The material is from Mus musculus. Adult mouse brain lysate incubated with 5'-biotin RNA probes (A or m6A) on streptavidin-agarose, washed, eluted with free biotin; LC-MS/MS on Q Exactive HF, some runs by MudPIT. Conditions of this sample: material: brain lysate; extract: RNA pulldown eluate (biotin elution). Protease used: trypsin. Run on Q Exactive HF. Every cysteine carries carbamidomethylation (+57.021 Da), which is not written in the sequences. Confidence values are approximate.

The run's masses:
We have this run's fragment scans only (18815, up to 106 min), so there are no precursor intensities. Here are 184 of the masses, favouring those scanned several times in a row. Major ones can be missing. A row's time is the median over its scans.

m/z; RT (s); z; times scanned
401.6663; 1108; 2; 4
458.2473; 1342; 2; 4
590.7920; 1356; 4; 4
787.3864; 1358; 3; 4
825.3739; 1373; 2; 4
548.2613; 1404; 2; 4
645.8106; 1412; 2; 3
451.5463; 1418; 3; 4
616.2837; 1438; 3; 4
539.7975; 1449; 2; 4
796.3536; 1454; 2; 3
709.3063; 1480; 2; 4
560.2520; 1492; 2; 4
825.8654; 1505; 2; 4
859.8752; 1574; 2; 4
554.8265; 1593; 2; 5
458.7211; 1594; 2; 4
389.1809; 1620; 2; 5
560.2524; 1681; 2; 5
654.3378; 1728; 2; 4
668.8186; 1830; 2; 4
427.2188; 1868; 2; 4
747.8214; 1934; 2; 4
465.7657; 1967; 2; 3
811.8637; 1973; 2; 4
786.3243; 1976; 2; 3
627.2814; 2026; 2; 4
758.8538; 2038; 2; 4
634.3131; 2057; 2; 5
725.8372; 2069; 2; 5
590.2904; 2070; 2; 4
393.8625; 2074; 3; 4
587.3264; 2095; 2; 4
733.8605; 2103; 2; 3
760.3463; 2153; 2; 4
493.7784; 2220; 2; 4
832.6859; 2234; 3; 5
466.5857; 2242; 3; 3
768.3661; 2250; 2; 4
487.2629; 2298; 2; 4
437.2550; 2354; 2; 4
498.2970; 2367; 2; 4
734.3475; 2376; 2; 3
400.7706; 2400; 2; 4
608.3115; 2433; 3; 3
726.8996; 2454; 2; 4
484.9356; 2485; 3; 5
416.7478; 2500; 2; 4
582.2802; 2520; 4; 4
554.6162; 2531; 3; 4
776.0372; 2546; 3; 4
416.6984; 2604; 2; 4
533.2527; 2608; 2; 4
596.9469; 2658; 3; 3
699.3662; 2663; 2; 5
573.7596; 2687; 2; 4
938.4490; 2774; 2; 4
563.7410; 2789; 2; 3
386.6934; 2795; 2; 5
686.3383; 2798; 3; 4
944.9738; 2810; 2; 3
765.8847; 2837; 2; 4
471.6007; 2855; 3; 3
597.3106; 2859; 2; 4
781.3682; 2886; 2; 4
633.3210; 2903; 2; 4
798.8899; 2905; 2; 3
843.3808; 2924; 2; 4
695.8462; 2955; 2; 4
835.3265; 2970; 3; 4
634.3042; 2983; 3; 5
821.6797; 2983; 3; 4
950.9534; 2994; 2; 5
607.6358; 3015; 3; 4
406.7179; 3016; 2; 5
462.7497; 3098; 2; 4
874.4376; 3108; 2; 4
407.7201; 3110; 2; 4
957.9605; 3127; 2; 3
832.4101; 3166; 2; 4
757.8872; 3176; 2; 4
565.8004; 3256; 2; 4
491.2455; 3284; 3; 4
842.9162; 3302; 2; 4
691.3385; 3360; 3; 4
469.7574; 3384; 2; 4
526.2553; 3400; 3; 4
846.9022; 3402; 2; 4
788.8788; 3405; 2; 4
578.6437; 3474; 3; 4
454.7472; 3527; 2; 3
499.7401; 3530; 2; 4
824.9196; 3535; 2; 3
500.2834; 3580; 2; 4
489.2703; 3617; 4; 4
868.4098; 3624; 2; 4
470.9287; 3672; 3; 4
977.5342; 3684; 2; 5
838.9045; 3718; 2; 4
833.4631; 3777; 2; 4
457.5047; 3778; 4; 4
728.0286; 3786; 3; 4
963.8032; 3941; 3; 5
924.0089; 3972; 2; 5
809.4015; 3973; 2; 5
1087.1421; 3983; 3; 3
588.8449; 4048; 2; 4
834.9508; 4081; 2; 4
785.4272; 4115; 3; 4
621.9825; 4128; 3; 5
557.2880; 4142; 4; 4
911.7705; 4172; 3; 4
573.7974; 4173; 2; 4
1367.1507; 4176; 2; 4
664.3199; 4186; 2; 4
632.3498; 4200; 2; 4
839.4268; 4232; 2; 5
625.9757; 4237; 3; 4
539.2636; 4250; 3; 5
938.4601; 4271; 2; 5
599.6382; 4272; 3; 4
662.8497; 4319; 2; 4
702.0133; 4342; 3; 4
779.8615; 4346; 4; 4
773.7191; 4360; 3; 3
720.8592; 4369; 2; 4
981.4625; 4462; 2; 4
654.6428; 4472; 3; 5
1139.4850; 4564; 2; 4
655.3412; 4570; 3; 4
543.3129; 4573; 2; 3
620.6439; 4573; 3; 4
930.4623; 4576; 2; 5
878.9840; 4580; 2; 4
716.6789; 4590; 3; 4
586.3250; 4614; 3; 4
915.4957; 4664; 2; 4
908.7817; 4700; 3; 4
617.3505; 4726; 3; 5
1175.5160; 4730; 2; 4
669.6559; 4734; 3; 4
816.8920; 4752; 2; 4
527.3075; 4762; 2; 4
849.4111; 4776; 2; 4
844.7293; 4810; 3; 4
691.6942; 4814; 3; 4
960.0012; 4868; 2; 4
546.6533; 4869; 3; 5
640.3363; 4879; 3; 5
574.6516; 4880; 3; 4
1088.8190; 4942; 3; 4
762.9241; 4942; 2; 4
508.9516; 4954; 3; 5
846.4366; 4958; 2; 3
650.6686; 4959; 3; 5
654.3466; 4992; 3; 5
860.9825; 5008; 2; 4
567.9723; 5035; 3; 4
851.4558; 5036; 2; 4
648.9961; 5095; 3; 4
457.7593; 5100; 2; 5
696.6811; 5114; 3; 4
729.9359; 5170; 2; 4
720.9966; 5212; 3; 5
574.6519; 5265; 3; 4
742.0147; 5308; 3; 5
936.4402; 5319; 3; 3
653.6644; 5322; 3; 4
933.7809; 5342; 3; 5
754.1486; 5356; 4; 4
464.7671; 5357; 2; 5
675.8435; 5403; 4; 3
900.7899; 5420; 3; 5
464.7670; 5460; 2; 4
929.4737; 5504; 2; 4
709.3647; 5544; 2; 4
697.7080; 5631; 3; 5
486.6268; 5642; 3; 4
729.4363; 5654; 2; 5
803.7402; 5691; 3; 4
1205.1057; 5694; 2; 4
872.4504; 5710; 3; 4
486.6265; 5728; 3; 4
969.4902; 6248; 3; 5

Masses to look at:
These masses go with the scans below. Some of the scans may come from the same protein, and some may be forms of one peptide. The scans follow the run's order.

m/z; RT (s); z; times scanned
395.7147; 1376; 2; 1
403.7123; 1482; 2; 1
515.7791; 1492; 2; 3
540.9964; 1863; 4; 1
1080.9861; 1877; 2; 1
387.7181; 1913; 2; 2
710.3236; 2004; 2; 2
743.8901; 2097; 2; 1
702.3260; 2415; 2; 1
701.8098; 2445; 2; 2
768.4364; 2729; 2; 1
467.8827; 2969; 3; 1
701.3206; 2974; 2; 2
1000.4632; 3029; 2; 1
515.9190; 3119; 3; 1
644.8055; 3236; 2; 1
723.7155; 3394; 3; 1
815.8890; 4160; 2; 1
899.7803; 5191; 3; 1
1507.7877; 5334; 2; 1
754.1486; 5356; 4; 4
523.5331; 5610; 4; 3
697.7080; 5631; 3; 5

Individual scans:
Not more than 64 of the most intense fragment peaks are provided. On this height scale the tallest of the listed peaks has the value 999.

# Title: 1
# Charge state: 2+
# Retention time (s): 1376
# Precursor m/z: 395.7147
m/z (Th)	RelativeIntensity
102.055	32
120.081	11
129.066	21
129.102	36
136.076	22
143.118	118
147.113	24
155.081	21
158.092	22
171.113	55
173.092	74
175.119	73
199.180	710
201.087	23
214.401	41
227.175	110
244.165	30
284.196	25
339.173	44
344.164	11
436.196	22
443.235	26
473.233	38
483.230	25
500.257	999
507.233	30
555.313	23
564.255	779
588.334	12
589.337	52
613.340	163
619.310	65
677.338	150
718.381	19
Assignment: IIGANM[Oxidation]R (99%)
From: Unconventional myosin-Va (Myo5a, Q99104) (or a close relative)
Ion assignments: 129.066 = internal GA; 143.118 = internal IG-CO; 158.092 = y1-NH3; 171.113 = internal IG; 175.119 = y1; 199.180 = a2; 227.175 = b2; 284.196 = b3; 339.173 = y6²⁺; 436.196 = y3; 443.235 = y4-CH4SO; 500.257 = y5-CH4SO; 507.233 = y4; 564.255 = y5; 613.340 = y6-CH4SO; 677.338 = y6

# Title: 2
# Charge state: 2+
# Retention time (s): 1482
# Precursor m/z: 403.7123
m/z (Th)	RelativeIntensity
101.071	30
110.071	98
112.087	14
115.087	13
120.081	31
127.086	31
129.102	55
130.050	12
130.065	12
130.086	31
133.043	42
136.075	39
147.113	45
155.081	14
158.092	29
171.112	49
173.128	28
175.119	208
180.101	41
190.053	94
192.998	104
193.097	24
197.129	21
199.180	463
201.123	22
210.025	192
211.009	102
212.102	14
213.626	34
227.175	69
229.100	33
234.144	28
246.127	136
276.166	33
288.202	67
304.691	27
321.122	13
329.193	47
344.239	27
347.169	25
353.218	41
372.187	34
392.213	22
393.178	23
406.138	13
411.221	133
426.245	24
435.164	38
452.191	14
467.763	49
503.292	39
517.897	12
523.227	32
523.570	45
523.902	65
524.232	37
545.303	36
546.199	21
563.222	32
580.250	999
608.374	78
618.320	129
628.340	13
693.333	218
Relative to scan 1, this peptide measures about 16.00 Da heavier. Shared peaks include that scan's b2 and y1. Shifted by that mass, divided by the ion's charge: that scan's y3 to 452.191, y4 to 523.227, y5 to 580.250, y6 to 693.333, y6²⁺ to 347.169.
Assignment: IIGANM[Dioxidation]R (90%)
From: Unconventional myosin-Va (Myo5a, Q99104) (or a close relative)
Ion assignments: 112.087 = R-NH3 immonium; 158.092 = y1-NH3; 171.112 = internal IG; 175.119 = y1; 199.180 = a2; 227.175 = b2; 321.122 = y2-NH3; 347.169 = y6²⁺; 406.138 = internal GANM[Dioxidation]; 435.164 = y3-NH3; 452.191 = y3; 523.227 = y4; 563.222 = y5-NH3; 580.250 = y5; 693.333 = y6

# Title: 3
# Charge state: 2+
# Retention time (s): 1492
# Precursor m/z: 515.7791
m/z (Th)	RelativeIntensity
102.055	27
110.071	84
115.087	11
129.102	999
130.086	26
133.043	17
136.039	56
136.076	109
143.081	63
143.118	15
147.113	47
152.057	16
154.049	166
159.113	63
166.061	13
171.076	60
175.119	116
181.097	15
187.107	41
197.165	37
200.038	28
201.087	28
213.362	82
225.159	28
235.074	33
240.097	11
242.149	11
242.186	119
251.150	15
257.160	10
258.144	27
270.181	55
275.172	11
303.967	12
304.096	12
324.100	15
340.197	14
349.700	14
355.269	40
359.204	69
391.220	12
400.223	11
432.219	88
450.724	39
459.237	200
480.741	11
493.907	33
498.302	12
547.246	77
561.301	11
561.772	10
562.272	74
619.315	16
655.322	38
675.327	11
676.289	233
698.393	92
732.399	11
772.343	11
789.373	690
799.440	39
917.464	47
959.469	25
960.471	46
Assignment: LKIEDQER (99%)
From: Kinesin heavy chain isoform 5C (Kif5c, P28738)
Ion assignments: 102.055 = E immonium; 175.119 = y1; 225.159 = b2-NH3; 242.186 = b2; 355.269 = b3; 432.219 = y3; 450.724 = y7-NH3²⁺; 459.237 = y7²⁺; 547.246 = y4; 676.289 = y5; 772.343 = y6-NH3; 789.373 = y6; 917.464 = y7

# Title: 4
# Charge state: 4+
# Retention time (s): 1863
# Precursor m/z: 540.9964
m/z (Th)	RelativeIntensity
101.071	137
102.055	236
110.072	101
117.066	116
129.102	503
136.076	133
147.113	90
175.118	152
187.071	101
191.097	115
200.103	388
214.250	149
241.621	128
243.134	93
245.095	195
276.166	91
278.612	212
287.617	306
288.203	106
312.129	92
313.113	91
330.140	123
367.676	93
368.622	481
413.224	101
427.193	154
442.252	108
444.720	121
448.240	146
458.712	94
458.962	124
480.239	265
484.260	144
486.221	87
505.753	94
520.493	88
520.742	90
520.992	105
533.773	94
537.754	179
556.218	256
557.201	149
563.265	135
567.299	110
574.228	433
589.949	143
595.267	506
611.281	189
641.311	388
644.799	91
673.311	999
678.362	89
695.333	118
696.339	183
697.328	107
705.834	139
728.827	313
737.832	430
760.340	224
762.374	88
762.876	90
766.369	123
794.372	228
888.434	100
Assignment: QGGSPM[Oxidation]IEGVDDAKEM[Oxidation]AHTR (99%)
From: Unconventional myosin-Va (Myo5a, Q99104)
Ion assignments: 101.071 = a1; 102.055 = E immonium; 110.072 = H immonium; 175.118 = y1; 187.071 = internal EG; 243.134 = internal IE; 245.095 = internal PM[Oxidation]; 276.166 = y2; 312.129 = b4-H2O; 313.113 = b4-NH3; 330.140 = b4; 413.224 = y3; 427.193 = b5; 444.720 = y7²⁺; 448.240 = y8-CH4SO²⁺; 480.239 = y8²⁺; 484.260 = y4; 505.753 = y9-CH4SO²⁺; 537.754 = y9²⁺; 556.218 = b6-H2O; 557.201 = b6-NH3; 563.265 = y10-CH4SO²⁺; 567.299 = y5-CH4SO; 574.228 = b6; 595.267 = y10²⁺; 611.281 = y16³⁺; 641.311 = y12-CH4SO²⁺; 644.799 = y11²⁺; 673.311 = y12²⁺; 696.339 = y6-CH4SO; 705.834 = y13-CH4SO²⁺; 728.827 = y13-H2O²⁺; 737.832 = y13²⁺; 760.340 = y6; 762.374 = y14-CH4SO²⁺; 762.876 = y14-CH4SO²⁺ iso1; 794.372 = y14²⁺; 888.434 = y7

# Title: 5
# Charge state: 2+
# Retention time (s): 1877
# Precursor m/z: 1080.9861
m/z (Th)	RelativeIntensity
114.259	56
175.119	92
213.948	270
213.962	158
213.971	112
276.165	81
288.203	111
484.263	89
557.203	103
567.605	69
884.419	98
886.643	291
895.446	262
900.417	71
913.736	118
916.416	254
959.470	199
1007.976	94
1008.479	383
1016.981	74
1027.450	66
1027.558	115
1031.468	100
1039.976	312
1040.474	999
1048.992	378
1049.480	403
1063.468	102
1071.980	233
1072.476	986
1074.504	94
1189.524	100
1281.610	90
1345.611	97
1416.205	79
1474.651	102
The same neutral mass as scan 4, in a different charge state and at about the same time. Recurring here: that scan's y1, y2 and y4.
Assignment: QGGSPM[Oxidation]IEGVDDAKEM[Oxidation]AHTR (90%)
From: Unconventional myosin-Va (Myo5a, Q99104)
Ion assignments: 175.119 = y1; 276.165 = y2; 484.263 = y4; 557.203 = b6-NH3; 884.419 = y16-CH4SO²⁺; 916.416 = y16²⁺; 959.470 = y8; 1071.980 = prec-H2O²⁺; 1072.476 = prec-NH3²⁺; 1074.504 = y9; 1189.524 = y10; 1281.610 = y12-CH4SO; 1345.611 = y12; 1474.651 = y13

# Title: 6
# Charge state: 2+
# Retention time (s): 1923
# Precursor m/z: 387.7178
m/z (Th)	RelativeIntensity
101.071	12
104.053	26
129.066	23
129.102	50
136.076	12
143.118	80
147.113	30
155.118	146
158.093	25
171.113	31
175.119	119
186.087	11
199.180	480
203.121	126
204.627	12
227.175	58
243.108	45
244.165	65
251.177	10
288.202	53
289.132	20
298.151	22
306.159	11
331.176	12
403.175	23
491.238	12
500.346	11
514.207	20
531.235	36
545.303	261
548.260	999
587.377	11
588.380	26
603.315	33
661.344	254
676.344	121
Relative to scan 1, the neutral mass is about 15.99 Da lighter. Shared peaks include scan 1's b2 and y1. Shifted by that mass, divided by the ion's charge: that scan's y4 to 491.238, y5 to 548.260, y6 to 661.344, y6²⁺ to 331.176.
Assignment: IIGANMR (99%)
From: Unconventional myosin-Va (Myo5a, Q99104) (or a close relative)
Ion assignments: 101.071 = internal GA-CO; 104.053 = M immonium; 129.066 = internal GA; 143.118 = internal IG-CO; 158.093 = y1-NH3; 171.113 = internal IG; 175.119 = y1; 186.087 = internal AN; 199.180 = a2; 227.175 = b2; 243.108 = internal GAN; 289.132 = y2-NH3; 306.159 = y2; 331.176 = y6²⁺; 403.175 = y3-NH3; 491.238 = y4; 531.235 = y5-NH3; 548.260 = y5; 661.344 = y6

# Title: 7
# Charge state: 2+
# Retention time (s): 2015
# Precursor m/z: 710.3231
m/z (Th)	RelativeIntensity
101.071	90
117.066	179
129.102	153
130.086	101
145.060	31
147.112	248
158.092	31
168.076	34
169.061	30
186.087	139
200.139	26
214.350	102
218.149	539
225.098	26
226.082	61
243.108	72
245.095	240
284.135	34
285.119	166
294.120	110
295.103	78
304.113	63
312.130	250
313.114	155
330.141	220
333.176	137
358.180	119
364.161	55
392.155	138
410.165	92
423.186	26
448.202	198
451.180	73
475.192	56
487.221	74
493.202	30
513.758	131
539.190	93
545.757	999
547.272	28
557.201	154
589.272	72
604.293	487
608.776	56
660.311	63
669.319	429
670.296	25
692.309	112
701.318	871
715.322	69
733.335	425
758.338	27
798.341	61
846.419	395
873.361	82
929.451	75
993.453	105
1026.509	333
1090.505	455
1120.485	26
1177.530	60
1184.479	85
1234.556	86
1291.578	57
Against scan 5, the neutral mass is about 741.33 Da lighter. Moved by the same mass: that scan's y8 to 218.149 (y2 here), y9 to 333.176 (y3 here), y10 to 448.202 (y4 here), y12 to 604.293 (y6 here), y13 to 733.335 (y7 here).
Assignment: QGGSPM[Oxidation]IEGVDDAK (99%)
From: Unconventional myosin-Va (Myo5a, Q99104)
Ion assignments: 101.071 = a1; 117.066 = internal GS-CO; 129.102 = y1-H2O; 130.086 = y1-NH3; 145.060 = internal GS; 147.112 = y1; 158.092 = a2; 168.076 = b2-H2O; 169.061 = b2-NH3; 186.087 = b2; 200.139 = y2-H2O; 218.149 = y2; 225.098 = b3-H2O; 226.082 = b3-NH3; 243.108 = b3; 245.095 = internal PM[Oxidation]; 312.130 = b4-H2O; 313.114 = b4-NH3; 330.141 = b4; 333.176 = y3; 358.180 = internal PM[Oxidation]I; 410.165 = b5-NH3; 448.202 = y4; 487.221 = internal PM[Oxidation]IE; 513.758 = y10-CH4SO²⁺; 545.757 = y10²⁺; 547.272 = y5; 557.201 = b6-NH3; 589.272 = y11²⁺; 604.293 = y6; 608.776 = y12-H2O²⁺; 701.318 = prec-H2O²⁺; 715.322 = y7-H2O; 733.335 = y7; 798.341 = b8-H2O; 846.419 = y8; 929.451 = y9-CH4SO; 993.453 = y9; 1026.509 = y10-CH4SO; 1090.505 = y10; 1177.530 = y11; 1184.479 = b12-H2O; 1234.556 = y12; 1291.578 = y13

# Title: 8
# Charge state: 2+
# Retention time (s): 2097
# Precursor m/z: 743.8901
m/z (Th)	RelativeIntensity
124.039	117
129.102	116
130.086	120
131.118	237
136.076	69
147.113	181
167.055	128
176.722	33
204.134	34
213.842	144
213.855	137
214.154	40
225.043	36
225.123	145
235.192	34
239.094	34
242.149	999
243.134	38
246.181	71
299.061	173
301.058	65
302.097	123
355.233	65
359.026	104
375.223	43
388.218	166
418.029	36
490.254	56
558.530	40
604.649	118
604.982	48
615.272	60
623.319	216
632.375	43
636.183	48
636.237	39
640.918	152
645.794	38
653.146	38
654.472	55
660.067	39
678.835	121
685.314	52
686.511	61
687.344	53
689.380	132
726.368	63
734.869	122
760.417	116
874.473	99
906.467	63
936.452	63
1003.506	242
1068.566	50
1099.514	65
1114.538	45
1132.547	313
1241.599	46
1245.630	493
Assignment: LQIENEAAKDEVK (99%)
From: Kinesin heavy chain isoform 5C (Kif5c, P28738)
Ion assignments: 129.102 = y1-H2O; 130.086 = y1-NH3; 147.113 = y1; 214.154 = a2; 225.123 = b2-NH3; 242.149 = b2; 243.134 = internal IE; 246.181 = y2; 355.233 = b3; 375.223 = y3; 490.254 = y4; 623.319 = y11²⁺; 678.835 = y12-NH3²⁺; 687.344 = y12²⁺; 689.380 = y6; 760.417 = y7; 1003.506 = y9; 1114.538 = y10-H2O; 1132.547 = y10; 1241.599 = b11; 1245.630 = y11

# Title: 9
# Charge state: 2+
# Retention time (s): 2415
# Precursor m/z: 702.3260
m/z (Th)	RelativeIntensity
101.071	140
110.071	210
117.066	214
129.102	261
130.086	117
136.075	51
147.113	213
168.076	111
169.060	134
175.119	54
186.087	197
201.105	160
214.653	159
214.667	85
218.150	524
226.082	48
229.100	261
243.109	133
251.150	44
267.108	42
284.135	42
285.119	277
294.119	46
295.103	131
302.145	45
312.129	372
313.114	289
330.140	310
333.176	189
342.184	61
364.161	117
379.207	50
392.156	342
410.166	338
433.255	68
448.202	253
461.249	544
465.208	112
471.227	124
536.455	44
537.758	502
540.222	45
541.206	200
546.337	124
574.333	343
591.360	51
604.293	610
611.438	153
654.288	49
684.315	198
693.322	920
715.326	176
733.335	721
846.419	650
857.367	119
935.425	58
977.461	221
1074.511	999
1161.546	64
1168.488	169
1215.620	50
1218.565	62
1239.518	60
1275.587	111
Against scan 7, the neutral mass is about 15.99 Da lighter. Recurring here: scan 7's b4, y1, y2, y3, y4, y6, y7 and y8. Moved by the same mass, divided by the ion's charge: scan 7's y9 to 977.461, y10 to 1074.511, y10²⁺ to 537.758, y11 to 1161.546, y12 to 1218.565.
Assignment: QGGSPMIEGVDDAK (99%)
From: Unconventional myosin-Va (Myo5a, Q99104)
Ion assignments: 101.071 = a1; 129.102 = y1-H2O; 130.086 = y1-NH3; 147.113 = y1; 168.076 = b2-H2O; 169.060 = b2-NH3; 186.087 = b2; 201.105 = internal PM-CO; 218.150 = y2; 226.082 = b3-NH3; 229.100 = internal PM; 243.109 = b3; 302.145 = a4; 312.129 = b4-H2O; 313.114 = b4-NH3; 330.140 = b4; 333.176 = y3; 342.184 = internal PMI; 410.166 = b5-NH3; 448.202 = y4; 471.227 = internal PMIE; 537.758 = y10²⁺; 540.222 = b6-H2O; 541.206 = b6-NH3; 604.293 = y6; 654.288 = b7-NH3; 693.322 = prec-H2O²⁺; 715.326 = y7-H2O; 733.335 = y7; 846.419 = y8; 977.461 = y9; 1074.511 = y10; 1161.546 = y11; 1168.488 = b12-H2O; 1218.565 = y12; 1239.518 = b13-H2O; 1275.587 = y13

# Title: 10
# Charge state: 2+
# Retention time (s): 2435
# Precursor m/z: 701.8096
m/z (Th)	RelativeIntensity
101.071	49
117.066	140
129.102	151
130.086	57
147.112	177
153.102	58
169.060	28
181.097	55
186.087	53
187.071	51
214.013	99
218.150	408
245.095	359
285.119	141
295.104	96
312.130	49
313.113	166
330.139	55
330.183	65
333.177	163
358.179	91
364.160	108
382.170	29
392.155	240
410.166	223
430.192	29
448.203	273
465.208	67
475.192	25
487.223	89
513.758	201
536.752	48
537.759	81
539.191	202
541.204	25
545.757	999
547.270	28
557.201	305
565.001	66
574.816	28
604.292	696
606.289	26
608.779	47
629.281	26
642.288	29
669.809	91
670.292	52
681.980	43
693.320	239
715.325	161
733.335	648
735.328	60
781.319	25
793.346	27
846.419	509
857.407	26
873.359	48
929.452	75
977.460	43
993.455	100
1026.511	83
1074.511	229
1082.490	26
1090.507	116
Compared with scan 7, this peptide measures about 17.03 Da lighter. Shared peaks include that scan's y4, y5, y6, y7, y8, y9, y10 and y10²⁺. Moved by the same mass: scan 7's b2 to 169.060, b4 to 313.113.
Assignment: [Gln->pyro-Glu]-QGGSPM[Oxidation]IEGVDDAK (99%)
From: Unconventional myosin-Va (Myo5a, Q99104)
Ion assignments: 101.071 = Q immonium; 129.102 = y1-H2O; 130.086 = y1-NH3; 147.112 = y1; 169.060 = b2; 187.071 = internal EG; 218.150 = y2; 245.095 = internal PM[Oxidation]; 285.119 = a4; 295.104 = b4-H2O; 313.113 = b4; 333.177 = y3; 358.179 = internal PM[Oxidation]I; 382.170 = a5; 392.155 = b5-H2O; 410.166 = b5; 430.192 = y4-H2O; 448.203 = y4; 487.223 = internal PM[Oxidation]IE; 513.758 = y10-CH4SO²⁺; 536.752 = y10-H2O²⁺; 539.191 = b6-H2O; 545.757 = y10²⁺; 547.270 = y5; 557.201 = b6; 604.292 = y6; 606.289 = b7-CH4SO; 608.779 = y12-H2O²⁺; 642.288 = a7; 669.809 = prec-CH4SO²⁺; 670.292 = b7; 715.325 = y7-H2O; 733.335 = y7; 735.328 = b8-CH4SO; 781.319 = b8-H2O; 846.419 = y8; 929.452 = y9-CH4SO; 993.455 = y9; 1026.511 = y10-CH4SO; 1090.507 = y10

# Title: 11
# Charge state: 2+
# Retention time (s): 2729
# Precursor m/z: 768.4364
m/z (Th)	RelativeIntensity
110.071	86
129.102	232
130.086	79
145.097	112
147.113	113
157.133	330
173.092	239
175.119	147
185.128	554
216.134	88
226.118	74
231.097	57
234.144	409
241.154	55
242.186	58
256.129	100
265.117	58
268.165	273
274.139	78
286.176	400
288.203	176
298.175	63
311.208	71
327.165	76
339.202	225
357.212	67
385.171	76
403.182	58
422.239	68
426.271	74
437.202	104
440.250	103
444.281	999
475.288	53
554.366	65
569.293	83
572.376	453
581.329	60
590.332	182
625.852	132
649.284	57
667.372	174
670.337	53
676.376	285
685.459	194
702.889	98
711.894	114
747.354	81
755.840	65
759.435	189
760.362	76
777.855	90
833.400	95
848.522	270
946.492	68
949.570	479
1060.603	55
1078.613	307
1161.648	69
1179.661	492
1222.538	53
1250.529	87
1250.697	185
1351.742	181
Assignment: LATATETYIKPISK (99%)
From: Unconventional myosin-Va (Myo5a, Q99104)
Ion assignments: 129.102 = y1-H2O; 130.086 = y1-NH3; 145.097 = internal AT-CO; 147.113 = y1; 157.133 = a2; 173.092 = internal AT; 185.128 = b2; 216.134 = y2-H2O; 231.097 = internal TE; 234.144 = y2; 242.186 = internal IK; 256.129 = internal TAT-H2O; 265.117 = internal TY; 268.165 = b3-H2O; 274.139 = internal TAT; 286.176 = b3; 298.175 = internal PIS; 339.202 = b4-H2O; 357.212 = b4; 403.182 = internal TATE; 426.271 = y4-H2O; 440.250 = b5-H2O; 444.281 = y4; 475.288 = y8²⁺; 554.366 = y5-H2O; 569.293 = b6-H2O; 572.376 = y5; 581.329 = y10-H2O²⁺; 590.332 = y10²⁺; 625.852 = y11²⁺; 667.372 = y12-H2O²⁺; 670.337 = b7-H2O; 676.376 = y12²⁺; 685.459 = y6; 702.889 = y13-H2O²⁺; 711.894 = y13²⁺; 759.435 = prec-H2O²⁺; 833.400 = b8-H2O; 848.522 = y7; 946.492 = b9-H2O; 949.570 = y8; 1060.603 = y9-H2O; 1078.613 = y9; 1161.648 = y10-H2O; 1179.661 = y10; 1250.697 = y11; 1351.742 = y12

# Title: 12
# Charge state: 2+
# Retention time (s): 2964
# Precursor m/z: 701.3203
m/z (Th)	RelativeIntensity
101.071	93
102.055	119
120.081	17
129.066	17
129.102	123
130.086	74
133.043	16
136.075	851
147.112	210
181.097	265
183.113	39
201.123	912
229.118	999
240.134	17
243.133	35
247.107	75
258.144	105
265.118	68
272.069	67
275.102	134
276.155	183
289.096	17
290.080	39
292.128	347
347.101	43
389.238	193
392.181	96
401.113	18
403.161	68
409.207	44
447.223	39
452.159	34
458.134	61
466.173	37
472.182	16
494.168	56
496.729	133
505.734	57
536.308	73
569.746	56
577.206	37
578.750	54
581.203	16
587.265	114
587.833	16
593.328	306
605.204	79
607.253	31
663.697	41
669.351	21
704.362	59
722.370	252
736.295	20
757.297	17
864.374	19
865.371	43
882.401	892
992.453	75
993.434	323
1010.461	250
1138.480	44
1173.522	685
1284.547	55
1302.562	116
Assignment: VEYQCEGFLEK (99%)
From: Unconventional myosin-Va (Myo5a, Q99104)
Ion assignments: 101.071 = Q immonium; 102.055 = E immonium; 120.081 = F immonium; 129.102 = y1-H2O; 130.086 = y1-NH3; 133.043 = C(cam) immonium; 136.075 = Y immonium; 147.112 = y1; 201.123 = a2; 229.118 = b2; 243.133 = internal LE; 258.144 = y2-H2O; 272.069 = internal CE-H2O; 276.155 = y2; 289.096 = internal QC; 290.080 = internal CE; 292.128 = internal YQ; 347.101 = internal CEG; 389.238 = y3; 392.181 = b3; 447.223 = internal EGFL; 452.159 = internal YQC; 494.168 = internal CEGF; 496.729 = y8-H2O²⁺; 505.734 = y8²⁺; 536.308 = y4; 578.750 = y9-NH3²⁺; 581.203 = internal EYQC; 587.265 = y9²⁺; 593.328 = y5; 704.362 = y6-H2O; 722.370 = y6; 865.371 = y7-NH3; 882.401 = y7; 992.453 = y8-H2O; 993.434 = y8-NH3; 1010.461 = y8; 1173.522 = y9; 1284.547 = y10-H2O; 1302.562 = y10

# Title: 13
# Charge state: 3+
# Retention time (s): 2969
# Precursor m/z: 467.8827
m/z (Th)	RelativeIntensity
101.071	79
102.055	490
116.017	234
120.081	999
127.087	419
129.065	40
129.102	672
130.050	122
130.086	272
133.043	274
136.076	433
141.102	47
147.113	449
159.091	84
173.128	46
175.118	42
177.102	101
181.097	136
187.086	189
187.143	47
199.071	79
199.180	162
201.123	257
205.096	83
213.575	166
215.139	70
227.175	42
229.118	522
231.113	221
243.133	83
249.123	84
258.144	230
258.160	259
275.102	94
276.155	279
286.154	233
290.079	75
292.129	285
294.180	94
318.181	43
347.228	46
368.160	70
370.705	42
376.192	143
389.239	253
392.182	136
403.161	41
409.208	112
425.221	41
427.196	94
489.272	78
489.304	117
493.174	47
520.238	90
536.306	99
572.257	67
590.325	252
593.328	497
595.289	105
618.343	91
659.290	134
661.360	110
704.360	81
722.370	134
Same neutral mass as scan 12, at another charge and at about the same time. The peaks in common include scan 12's b2, b3, y1, y2, y3, y4, y5 and y6.
Assignment: VEYQCEGFLEK (99%)
From: Unconventional myosin-Va (Myo5a, Q99104)
Ion assignments: 101.071 = Q immonium; 102.055 = E immonium; 120.081 = F immonium; 129.102 = y1-H2O; 130.086 = y1-NH3; 133.043 = C(cam) immonium; 136.076 = Y immonium; 147.113 = y1; 177.102 = internal GF-CO; 201.123 = a2; 205.096 = internal GF; 215.139 = internal LE-CO; 229.118 = b2; 243.133 = internal LE; 258.144 = y2-H2O; 276.155 = y2; 290.079 = internal CE; 292.129 = internal YQ; 318.181 = internal GFL; 389.239 = y3; 392.182 = b3; 520.238 = b4; 536.306 = y4; 593.328 = y5; 704.360 = y6-H2O; 722.370 = y6

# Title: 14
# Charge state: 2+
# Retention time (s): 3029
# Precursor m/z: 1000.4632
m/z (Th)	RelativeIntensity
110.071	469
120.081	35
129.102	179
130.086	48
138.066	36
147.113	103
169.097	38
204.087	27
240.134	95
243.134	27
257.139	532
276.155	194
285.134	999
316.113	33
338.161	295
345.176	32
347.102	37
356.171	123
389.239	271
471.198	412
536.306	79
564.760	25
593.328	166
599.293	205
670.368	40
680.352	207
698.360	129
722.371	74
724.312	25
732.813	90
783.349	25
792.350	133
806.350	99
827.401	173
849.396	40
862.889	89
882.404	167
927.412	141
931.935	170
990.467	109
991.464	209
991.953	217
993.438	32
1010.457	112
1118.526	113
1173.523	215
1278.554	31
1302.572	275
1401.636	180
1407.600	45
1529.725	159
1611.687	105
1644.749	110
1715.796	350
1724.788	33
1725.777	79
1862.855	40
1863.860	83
Relative to scan 13, this peptide measures about 598.29 Da heavier. The peaks in common include scan 13's y1, y2, y3, y4, y5 and y6. Moved by the same mass: that scan's b2 to 827.401 (b7 here), b3 to 990.467 (b8 here), b4 to 1118.526 (b9 here).
Assignment: HFADKVEYQCEGFLEK (99%)
From: Unconventional myosin-Va (Myo5a, Q99104)
Ion assignments: 110.071 = H immonium; 120.081 = F immonium; 129.102 = y1-H2O; 130.086 = y1-NH3; 147.113 = y1; 243.134 = internal LE; 257.139 = a2; 276.155 = y2; 285.134 = b2; 338.161 = b3-H2O; 347.102 = internal CEG; 356.171 = b3; 389.239 = y3; 471.198 = b4; 536.306 = y4; 593.328 = y5; 599.293 = b5; 670.368 = a6; 680.352 = b6-H2O; 698.360 = b6; 722.371 = y6; 732.813 = b12²⁺; 806.350 = b13²⁺; 827.401 = b7; 849.396 = y14-H2O²⁺; 862.889 = b14²⁺; 882.404 = y7; 927.412 = b15²⁺; 931.935 = y15²⁺; 990.467 = b8; 991.464 = prec-H2O²⁺; 991.953 = prec-NH3²⁺; 993.438 = y8-NH3; 1010.457 = y8; 1118.526 = b9; 1173.523 = y9; 1278.554 = b10; 1302.572 = y10; 1401.636 = y11; 1407.600 = b11; 1529.725 = y12; 1611.687 = b13; 1644.749 = y13; 1715.796 = y14; 1862.855 = y15; 1863.860 = y15 iso1

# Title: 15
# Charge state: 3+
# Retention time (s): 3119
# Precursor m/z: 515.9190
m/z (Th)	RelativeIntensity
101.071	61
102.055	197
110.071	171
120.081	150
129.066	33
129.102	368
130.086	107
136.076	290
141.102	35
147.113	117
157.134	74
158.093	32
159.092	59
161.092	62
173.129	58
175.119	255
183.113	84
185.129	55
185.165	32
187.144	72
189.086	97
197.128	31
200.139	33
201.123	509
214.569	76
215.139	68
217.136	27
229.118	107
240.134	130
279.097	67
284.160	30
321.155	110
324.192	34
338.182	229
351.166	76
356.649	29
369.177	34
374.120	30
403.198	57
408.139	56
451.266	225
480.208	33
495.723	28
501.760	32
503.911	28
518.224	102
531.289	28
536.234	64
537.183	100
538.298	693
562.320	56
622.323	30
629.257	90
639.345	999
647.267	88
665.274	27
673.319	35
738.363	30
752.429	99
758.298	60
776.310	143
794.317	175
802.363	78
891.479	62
Assignment: EKYDEEITSLYR (99%)
From: Kinesin heavy chain isoform 5C (Kif5c, P28738)
Ion assignments: 102.055 = a1; 136.076 = Y immonium; 158.093 = y1-NH3; 161.092 = internal TS-CO; 173.129 = internal SL-CO; 175.119 = y1; 183.113 = internal SL-H2O; 187.144 = internal IT-CO; 189.086 = internal TS; 197.128 = internal IT-H2O; 201.123 = internal SL; 215.139 = internal IT; 240.134 = b2-H2O; 279.097 = internal YD; 321.155 = y2-NH3; 338.182 = y2; 374.120 = internal DEE; 403.198 = b3-H2O; 408.139 = internal YDE; 451.266 = y3; 495.723 = b8-H2O²⁺; 518.224 = b4-H2O; 536.234 = b4; 537.183 = internal YDEE; 538.298 = y4; 622.323 = y5-NH3; 639.345 = y5; 647.267 = b5-H2O; 665.274 = b5; 752.429 = y6; 776.310 = b6-H2O; 794.317 = b6

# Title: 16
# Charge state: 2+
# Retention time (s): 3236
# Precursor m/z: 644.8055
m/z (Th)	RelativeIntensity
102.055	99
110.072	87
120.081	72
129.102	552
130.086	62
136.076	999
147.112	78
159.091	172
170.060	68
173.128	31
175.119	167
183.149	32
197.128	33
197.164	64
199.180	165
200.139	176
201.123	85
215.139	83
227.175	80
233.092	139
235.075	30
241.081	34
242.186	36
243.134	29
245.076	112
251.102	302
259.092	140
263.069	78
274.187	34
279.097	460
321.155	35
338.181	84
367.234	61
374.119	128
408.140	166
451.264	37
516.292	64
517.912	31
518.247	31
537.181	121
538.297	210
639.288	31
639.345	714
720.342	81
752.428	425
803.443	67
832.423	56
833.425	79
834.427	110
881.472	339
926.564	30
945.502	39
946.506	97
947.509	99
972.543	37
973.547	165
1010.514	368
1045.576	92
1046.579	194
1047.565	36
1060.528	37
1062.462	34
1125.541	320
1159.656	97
Against scan 15, this peptide measures about 257.14 Da lighter. Shared peaks include scan 15's y1, y2, y3, y4, y5 and y6. Moved by the same mass: that scan's b4 to 279.097 (b2 here), b5 to 408.140 (b3 here), b6 to 537.181 (b4 here).
Assignment: YDEEITSLYR (99%)
From: Kinesin heavy chain isoform 5C (Kif5c, P28738)
Ion assignments: 102.055 = E immonium; 136.076 = Y immonium; 173.128 = internal SL-CO; 175.119 = y1; 197.128 = internal IT-H2O; 201.123 = internal SL; 215.139 = internal IT; 241.081 = internal EE-H2O; 243.134 = internal EI; 245.076 = internal DE; 251.102 = a2; 259.092 = internal EE; 279.097 = b2; 321.155 = y2-NH3; 338.181 = y2; 374.119 = internal DEE; 408.140 = b3; 451.264 = y3; 537.181 = b4; 538.297 = y4; 639.345 = y5; 752.428 = y6; 881.472 = y7; 1010.514 = y8; 1125.541 = y9

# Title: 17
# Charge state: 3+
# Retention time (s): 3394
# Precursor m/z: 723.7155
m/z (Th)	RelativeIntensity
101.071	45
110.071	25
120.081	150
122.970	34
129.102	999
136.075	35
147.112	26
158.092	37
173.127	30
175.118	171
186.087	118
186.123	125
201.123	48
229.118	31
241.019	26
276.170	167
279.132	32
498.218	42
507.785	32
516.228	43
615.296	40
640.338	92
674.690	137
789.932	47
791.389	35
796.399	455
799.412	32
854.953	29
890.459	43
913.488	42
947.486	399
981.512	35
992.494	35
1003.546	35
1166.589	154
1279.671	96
Assignment: FKGEETVVIGQGKPYVFDR (90%)
From: Kinesin heavy chain isoform 5C (Kif5c, P28738)
Ion assignments: 101.071 = Q immonium; 120.081 = F immonium; 136.075 = Y immonium; 158.092 = y1-NH3; 173.127 = internal TV-CO; 175.118 = y1; 186.087 = internal GQ; 186.123 = internal KG; 201.123 = internal TV; 276.170 = b2; 640.338 = y11²⁺; 674.690 = y18³⁺; 789.932 = y14²⁺; 791.389 = b7; 796.399 = y6; 890.459 = b8; 947.486 = y17²⁺; 981.512 = y8; 1003.546 = b9; 1166.589 = y10; 1279.671 = y11

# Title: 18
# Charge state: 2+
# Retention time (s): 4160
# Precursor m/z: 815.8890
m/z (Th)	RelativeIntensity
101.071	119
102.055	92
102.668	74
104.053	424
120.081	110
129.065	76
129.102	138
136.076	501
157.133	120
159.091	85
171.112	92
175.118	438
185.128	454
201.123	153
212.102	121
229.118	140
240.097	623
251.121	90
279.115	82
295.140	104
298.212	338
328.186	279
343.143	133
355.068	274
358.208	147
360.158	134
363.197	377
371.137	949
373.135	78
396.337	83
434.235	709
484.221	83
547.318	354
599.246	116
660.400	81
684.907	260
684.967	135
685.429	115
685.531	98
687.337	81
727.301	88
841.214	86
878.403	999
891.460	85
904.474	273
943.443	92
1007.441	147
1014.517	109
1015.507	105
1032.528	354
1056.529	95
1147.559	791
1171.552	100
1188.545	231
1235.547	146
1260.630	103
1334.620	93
Assignment: [Gln->pyro-Glu]-QQMLDQDELLASTR (99%)
From: Kinesin heavy chain isoform 5C (Kif5c, P28738)
Ion assignments: 101.071 = Q immonium; 102.055 = E immonium; 104.053 = M immonium; 157.133 = internal LA-CO; 175.118 = y1; 185.128 = internal LA; 201.123 = internal LD-CO; 212.102 = a2; 229.118 = internal LD; 240.097 = b2; 298.212 = internal LLA; 343.143 = a3; 360.158 = internal MLD; 363.197 = y3; 371.137 = b3; 373.135 = internal QDE; 434.235 = y4; 484.221 = b4; 547.318 = y5; 599.246 = b5; 660.400 = y6; 687.337 = y12-H2O²⁺; 727.301 = b6; 904.474 = y8; 1014.517 = y9-H2O; 1015.507 = y9-NH3; 1032.528 = y9; 1147.559 = y10; 1260.630 = y11

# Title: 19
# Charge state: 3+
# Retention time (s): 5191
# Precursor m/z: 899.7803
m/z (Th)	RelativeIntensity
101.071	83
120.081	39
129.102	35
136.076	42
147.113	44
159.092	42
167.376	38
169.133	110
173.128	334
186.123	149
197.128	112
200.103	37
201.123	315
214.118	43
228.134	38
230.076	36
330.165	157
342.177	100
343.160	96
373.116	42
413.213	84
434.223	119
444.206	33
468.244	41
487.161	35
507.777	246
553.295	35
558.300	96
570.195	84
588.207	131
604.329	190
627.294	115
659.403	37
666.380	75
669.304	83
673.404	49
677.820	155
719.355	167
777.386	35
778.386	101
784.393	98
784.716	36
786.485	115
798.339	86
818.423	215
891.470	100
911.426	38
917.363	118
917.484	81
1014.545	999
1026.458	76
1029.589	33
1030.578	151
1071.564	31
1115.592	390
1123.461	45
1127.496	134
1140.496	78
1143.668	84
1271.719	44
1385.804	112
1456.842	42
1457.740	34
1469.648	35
Assignment: SLEPCDNTPIIDNITPVVDGISAEK (99%)
From: Kinesin heavy chain isoform 5C (Kif5c, P28738)
Ion assignments: 129.102 = y1-H2O; 147.113 = y1; 169.133 = internal PV-CO; 173.128 = a2; 197.128 = internal PV; 201.123 = b2; 228.134 = internal NI; 230.076 = internal DN; 330.165 = b3; 343.160 = internal IDN; 373.116 = internal PCD; 434.223 = y4; 444.206 = internal DNIT; 468.244 = internal PVVDG; 487.161 = internal PCDN; 507.777 = y10²⁺; 553.295 = internal PIIDN; 558.300 = y11²⁺; 588.207 = internal PCDNT; 604.329 = y6; 666.380 = internal PIIDNI; 719.355 = y7; 818.423 = y8; 917.363 = b8; 917.484 = y9; 1014.545 = y10; 1115.592 = y11; 1127.496 = b10; 1457.740 = y14; 1469.648 = b13

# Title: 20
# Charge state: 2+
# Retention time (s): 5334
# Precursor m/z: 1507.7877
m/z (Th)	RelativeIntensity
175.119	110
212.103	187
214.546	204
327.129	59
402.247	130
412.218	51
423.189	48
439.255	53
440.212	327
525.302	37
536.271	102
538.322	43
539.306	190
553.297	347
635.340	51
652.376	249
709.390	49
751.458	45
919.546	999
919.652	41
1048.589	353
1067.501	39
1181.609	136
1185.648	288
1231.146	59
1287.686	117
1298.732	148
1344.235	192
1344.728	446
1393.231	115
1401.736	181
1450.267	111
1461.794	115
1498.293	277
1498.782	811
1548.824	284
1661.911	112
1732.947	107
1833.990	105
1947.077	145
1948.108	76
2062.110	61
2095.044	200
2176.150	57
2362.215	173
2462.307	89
Assignment: NPDILVGENDLTALSYLHEPAVLHNLR at M+1 (99%)
From: Unconventional myosin-Va (Myo5a, Q99104)
Ion assignments: 175.119 = y1; 212.103 = b2; 327.129 = b3; 402.247 = y3; 412.218 = a4; 423.189 = b4-NH3; 439.255 = internal PDIL; 440.212 = b4; 525.302 = a5; 536.271 = b5-NH3; 538.322 = internal PDILV; 539.306 = y4; 553.297 = b5; 635.340 = b6-NH3; 709.390 = b7; 751.458 = y6; 919.546 = y8; 1048.589 = y9; 1067.501 = b10; 1181.609 = b22²⁺; 1185.648 = y10; 1231.146 = y22²⁺; 1287.686 = y23²⁺; 1298.732 = y11; 1344.235 = y24²⁺; 1344.728 = y24²⁺ iso1; 1393.231 = y25-NH3²⁺; 1401.736 = y25²⁺; 1450.267 = y26²⁺; 1461.794 = y12; 1498.293 = prec-H2O²⁺; 1498.782 = prec-NH3²⁺; 1548.824 = y13; 1661.911 = y14; 1732.947 = y15; 1833.990 = y16; 1947.077 = y17; 2062.110 = y18; 2095.044 = b19; 2176.150 = y19

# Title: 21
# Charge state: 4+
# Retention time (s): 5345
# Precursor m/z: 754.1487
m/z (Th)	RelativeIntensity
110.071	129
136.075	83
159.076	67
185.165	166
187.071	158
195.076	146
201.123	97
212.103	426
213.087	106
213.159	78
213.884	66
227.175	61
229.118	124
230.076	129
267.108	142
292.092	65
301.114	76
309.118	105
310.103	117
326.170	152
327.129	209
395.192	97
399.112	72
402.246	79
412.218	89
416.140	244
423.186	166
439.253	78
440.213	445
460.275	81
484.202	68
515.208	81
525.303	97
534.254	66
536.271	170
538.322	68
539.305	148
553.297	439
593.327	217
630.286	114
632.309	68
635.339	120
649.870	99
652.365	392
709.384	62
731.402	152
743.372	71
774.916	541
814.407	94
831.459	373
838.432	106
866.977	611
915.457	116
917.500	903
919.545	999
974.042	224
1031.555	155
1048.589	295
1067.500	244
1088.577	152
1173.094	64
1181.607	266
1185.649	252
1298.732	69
Assignment: NPDILVGENDLTALSYLHEPAVLHNLR (99%)
From: Unconventional myosin-Va (Myo5a, Q99104)
Ion assignments: 110.071 = H immonium; 136.075 = Y immonium; 159.076 = internal GE-CO; 185.165 = internal LV-CO; 187.071 = internal GE; 195.076 = b2-NH3; 201.123 = internal LS; 212.103 = b2; 213.087 = internal PD; 213.159 = internal LV; 227.175 = internal IL; 229.118 = internal DI; 230.076 = internal ND; 267.108 = internal HE; 301.114 = internal GEN; 309.118 = b3-H2O; 310.103 = b3-NH3; 326.170 = internal PDI; 327.129 = b3; 402.246 = y3; 412.218 = a4; 416.140 = internal GEND; 423.186 = b4-NH3; 439.253 = internal PDIL; 440.213 = b4; 460.275 = y8²⁺; 525.303 = a5; 536.271 = b5-NH3; 538.322 = internal PDILV; 539.305 = y4; 553.297 = b5; 593.327 = y10²⁺; 635.339 = b6-NH3; 649.870 = y11²⁺; 652.365 = b6; 709.384 = b7; 731.402 = y12²⁺; 774.916 = y13²⁺; 831.459 = y14²⁺; 838.432 = b8; 866.977 = y15²⁺; 917.500 = y16²⁺; 919.545 = y8; 974.042 = y17²⁺; 1031.555 = y18²⁺; 1048.589 = y9; 1067.500 = b10; 1088.577 = y19²⁺; 1173.094 = b22-NH3²⁺; 1181.607 = b22²⁺; 1185.649 = y10; 1298.732 = y11

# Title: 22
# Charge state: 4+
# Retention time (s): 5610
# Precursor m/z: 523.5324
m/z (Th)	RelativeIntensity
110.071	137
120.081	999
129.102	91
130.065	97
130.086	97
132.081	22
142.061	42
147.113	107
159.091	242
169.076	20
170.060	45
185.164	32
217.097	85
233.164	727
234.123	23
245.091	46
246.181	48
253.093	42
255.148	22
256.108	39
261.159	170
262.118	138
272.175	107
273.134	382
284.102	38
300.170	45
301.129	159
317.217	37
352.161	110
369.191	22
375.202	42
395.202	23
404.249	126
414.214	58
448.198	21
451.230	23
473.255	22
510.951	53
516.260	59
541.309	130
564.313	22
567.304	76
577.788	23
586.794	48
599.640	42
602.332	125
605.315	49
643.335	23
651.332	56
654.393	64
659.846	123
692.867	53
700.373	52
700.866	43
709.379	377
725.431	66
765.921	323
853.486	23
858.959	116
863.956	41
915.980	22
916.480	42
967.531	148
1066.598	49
Assignment: LFNWIVDHVNQALHSAVK (99%)
From: Unconventional myosin-Va (Myo5a, Q99104)
Ion assignments: 110.071 = H immonium; 120.081 = F immonium; 129.102 = y1-H2O; 130.086 = y1-NH3; 147.113 = y1; 159.091 = W immonium; 233.164 = a2; 234.123 = internal FN-CO; 246.181 = y2; 253.093 = internal DH; 261.159 = b2; 262.118 = internal FN; 272.175 = internal WI-CO; 273.134 = internal NW-CO; 300.170 = internal WI; 301.129 = internal NW; 317.217 = y3; 352.161 = internal VDH; 375.202 = b3; 395.202 = internal HSAV; 404.249 = y4; 414.214 = internal NWI; 448.198 = internal FNW; 451.230 = internal VDHV; 473.255 = y13³⁺; 510.951 = y14³⁺; 541.309 = y5; 602.332 = y11²⁺; 651.332 = y12-NH3²⁺; 654.393 = y6; 659.846 = y12²⁺; 700.373 = y13-H2O²⁺; 700.866 = y13-NH3²⁺; 709.379 = y13²⁺; 725.431 = y7; 765.921 = y14²⁺; 853.486 = y8; 858.959 = y15²⁺; 915.980 = y16²⁺; 916.480 = y16²⁺ iso1; 967.531 = y9; 1066.598 = y10

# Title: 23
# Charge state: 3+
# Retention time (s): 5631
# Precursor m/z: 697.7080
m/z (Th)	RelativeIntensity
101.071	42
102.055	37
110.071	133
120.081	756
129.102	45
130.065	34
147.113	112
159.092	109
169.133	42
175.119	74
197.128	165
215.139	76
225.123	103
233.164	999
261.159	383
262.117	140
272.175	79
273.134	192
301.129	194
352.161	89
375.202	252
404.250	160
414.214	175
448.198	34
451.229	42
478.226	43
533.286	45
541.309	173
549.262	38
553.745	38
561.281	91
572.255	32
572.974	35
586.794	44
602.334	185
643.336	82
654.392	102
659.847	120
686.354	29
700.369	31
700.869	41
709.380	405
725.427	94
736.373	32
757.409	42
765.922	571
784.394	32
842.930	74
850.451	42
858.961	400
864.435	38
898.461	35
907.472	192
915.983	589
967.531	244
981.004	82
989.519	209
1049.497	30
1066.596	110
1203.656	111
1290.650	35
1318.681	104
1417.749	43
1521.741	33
Same neutral mass as scan 22, in a different charge state and at about the same time. Shared peaks include that scan's y9, y10, y11²⁺, y12²⁺, y13²⁺, y14²⁺, y15²⁺ and y16²⁺.
Assignment: LFNWIVDHVNQALHSAVK (99%)
From: Unconventional myosin-Va (Myo5a, Q99104)
Ion assignments: 101.071 = Q immonium; 110.071 = H immonium; 120.081 = F immonium; 129.102 = y1-H2O; 147.113 = y1; 159.092 = W immonium; 233.164 = a2; 261.159 = b2; 262.117 = internal FN; 273.134 = internal NW-CO; 301.129 = internal NW; 352.161 = internal VDH; 375.202 = b3; 404.250 = y4; 414.214 = internal NWI; 448.198 = internal FNW; 451.229 = internal VDHV; 533.286 = a4; 541.309 = y5; 561.281 = b4; 572.974 = y15³⁺; 602.334 = y11²⁺; 654.392 = y6; 659.847 = y12²⁺; 700.369 = y13-H2O²⁺; 700.869 = y13-NH3²⁺; 709.380 = y13²⁺; 725.427 = y7; 757.409 = y14-NH3²⁺; 765.922 = y14²⁺; 850.451 = y15-NH3²⁺; 858.961 = y15²⁺; 907.472 = y16-NH3²⁺; 915.983 = y16²⁺; 967.531 = y9; 981.004 = y17-NH3²⁺; 989.519 = y17²⁺; 1066.596 = y10; 1203.656 = y11; 1318.681 = y12; 1417.749 = y13

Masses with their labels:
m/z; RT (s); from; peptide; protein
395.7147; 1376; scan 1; IIGANM[Oxidation]R; Myo5a (or a close relative)
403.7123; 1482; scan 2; IIGANM[Dioxidation]R; Myo5a (or a close relative)
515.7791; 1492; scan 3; LKIEDQER; Kif5c
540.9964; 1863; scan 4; QGGSPM[Oxidation]IEGVDDAKEM[Oxidation]AHTR; Myo5a
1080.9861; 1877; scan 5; QGGSPM[Oxidation]IEGVDDAKEM[Oxidation]AHTR; Myo5a
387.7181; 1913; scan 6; IIGANMR; Myo5a (or a close relative)
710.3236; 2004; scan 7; QGGSPM[Oxidation]IEGVDDAK; Myo5a
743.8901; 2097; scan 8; LQIENEAAKDEVK; Kif5c
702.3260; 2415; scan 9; QGGSPMIEGVDDAK; Myo5a
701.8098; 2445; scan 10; [Gln->pyro-Glu]-QGGSPM[Oxidation]IEGVDDAK; Myo5a
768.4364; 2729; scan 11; LATATETYIKPISK; Myo5a
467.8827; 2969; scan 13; VEYQCEGFLEK; Myo5a
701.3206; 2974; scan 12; VEYQCEGFLEK; Myo5a
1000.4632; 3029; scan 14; HFADKVEYQCEGFLEK; Myo5a
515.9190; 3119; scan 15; EKYDEEITSLYR; Kif5c
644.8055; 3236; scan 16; YDEEITSLYR; Kif5c
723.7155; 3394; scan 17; FKGEETVVIGQGKPYVFDR; Kif5c
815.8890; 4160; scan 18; [Gln->pyro-Glu]-QQMLDQDELLASTR; Kif5c
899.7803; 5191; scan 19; SLEPCDNTPIIDNITPVVDGISAEK; Kif5c
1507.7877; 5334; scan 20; NPDILVGENDLTALSYLHEPAVLHNLR at M+1; Myo5a
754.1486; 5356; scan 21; NPDILVGENDLTALSYLHEPAVLHNLR; Myo5a
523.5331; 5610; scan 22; LFNWIVDHVNQALHSAVK; Myo5a
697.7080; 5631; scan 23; LFNWIVDHVNQALHSAVK; Myo5a

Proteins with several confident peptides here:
- Scans 1, 2, 4, 5, 6, 7, 9, 10, 11, 12, 13, 14, 20, 21, 22 and 23: 8 peptides of Unconventional myosin-Va (Myo5a, Q99104). These scans cover residues 64-90, 234-240, 290-309, 380-393, 411-428 and 552-567 of its 1853 residues. 1 of the peptides could also come from a close relative.
- Scans 3, 8, 15, 16, 17, 18 and 19: 7 peptides of Kinesin heavy chain isoform 5C (Kif5c, P28738). These scans cover residues 33-51, 389-425, 446-459, 472-484 and 755-762 of its 956 residues.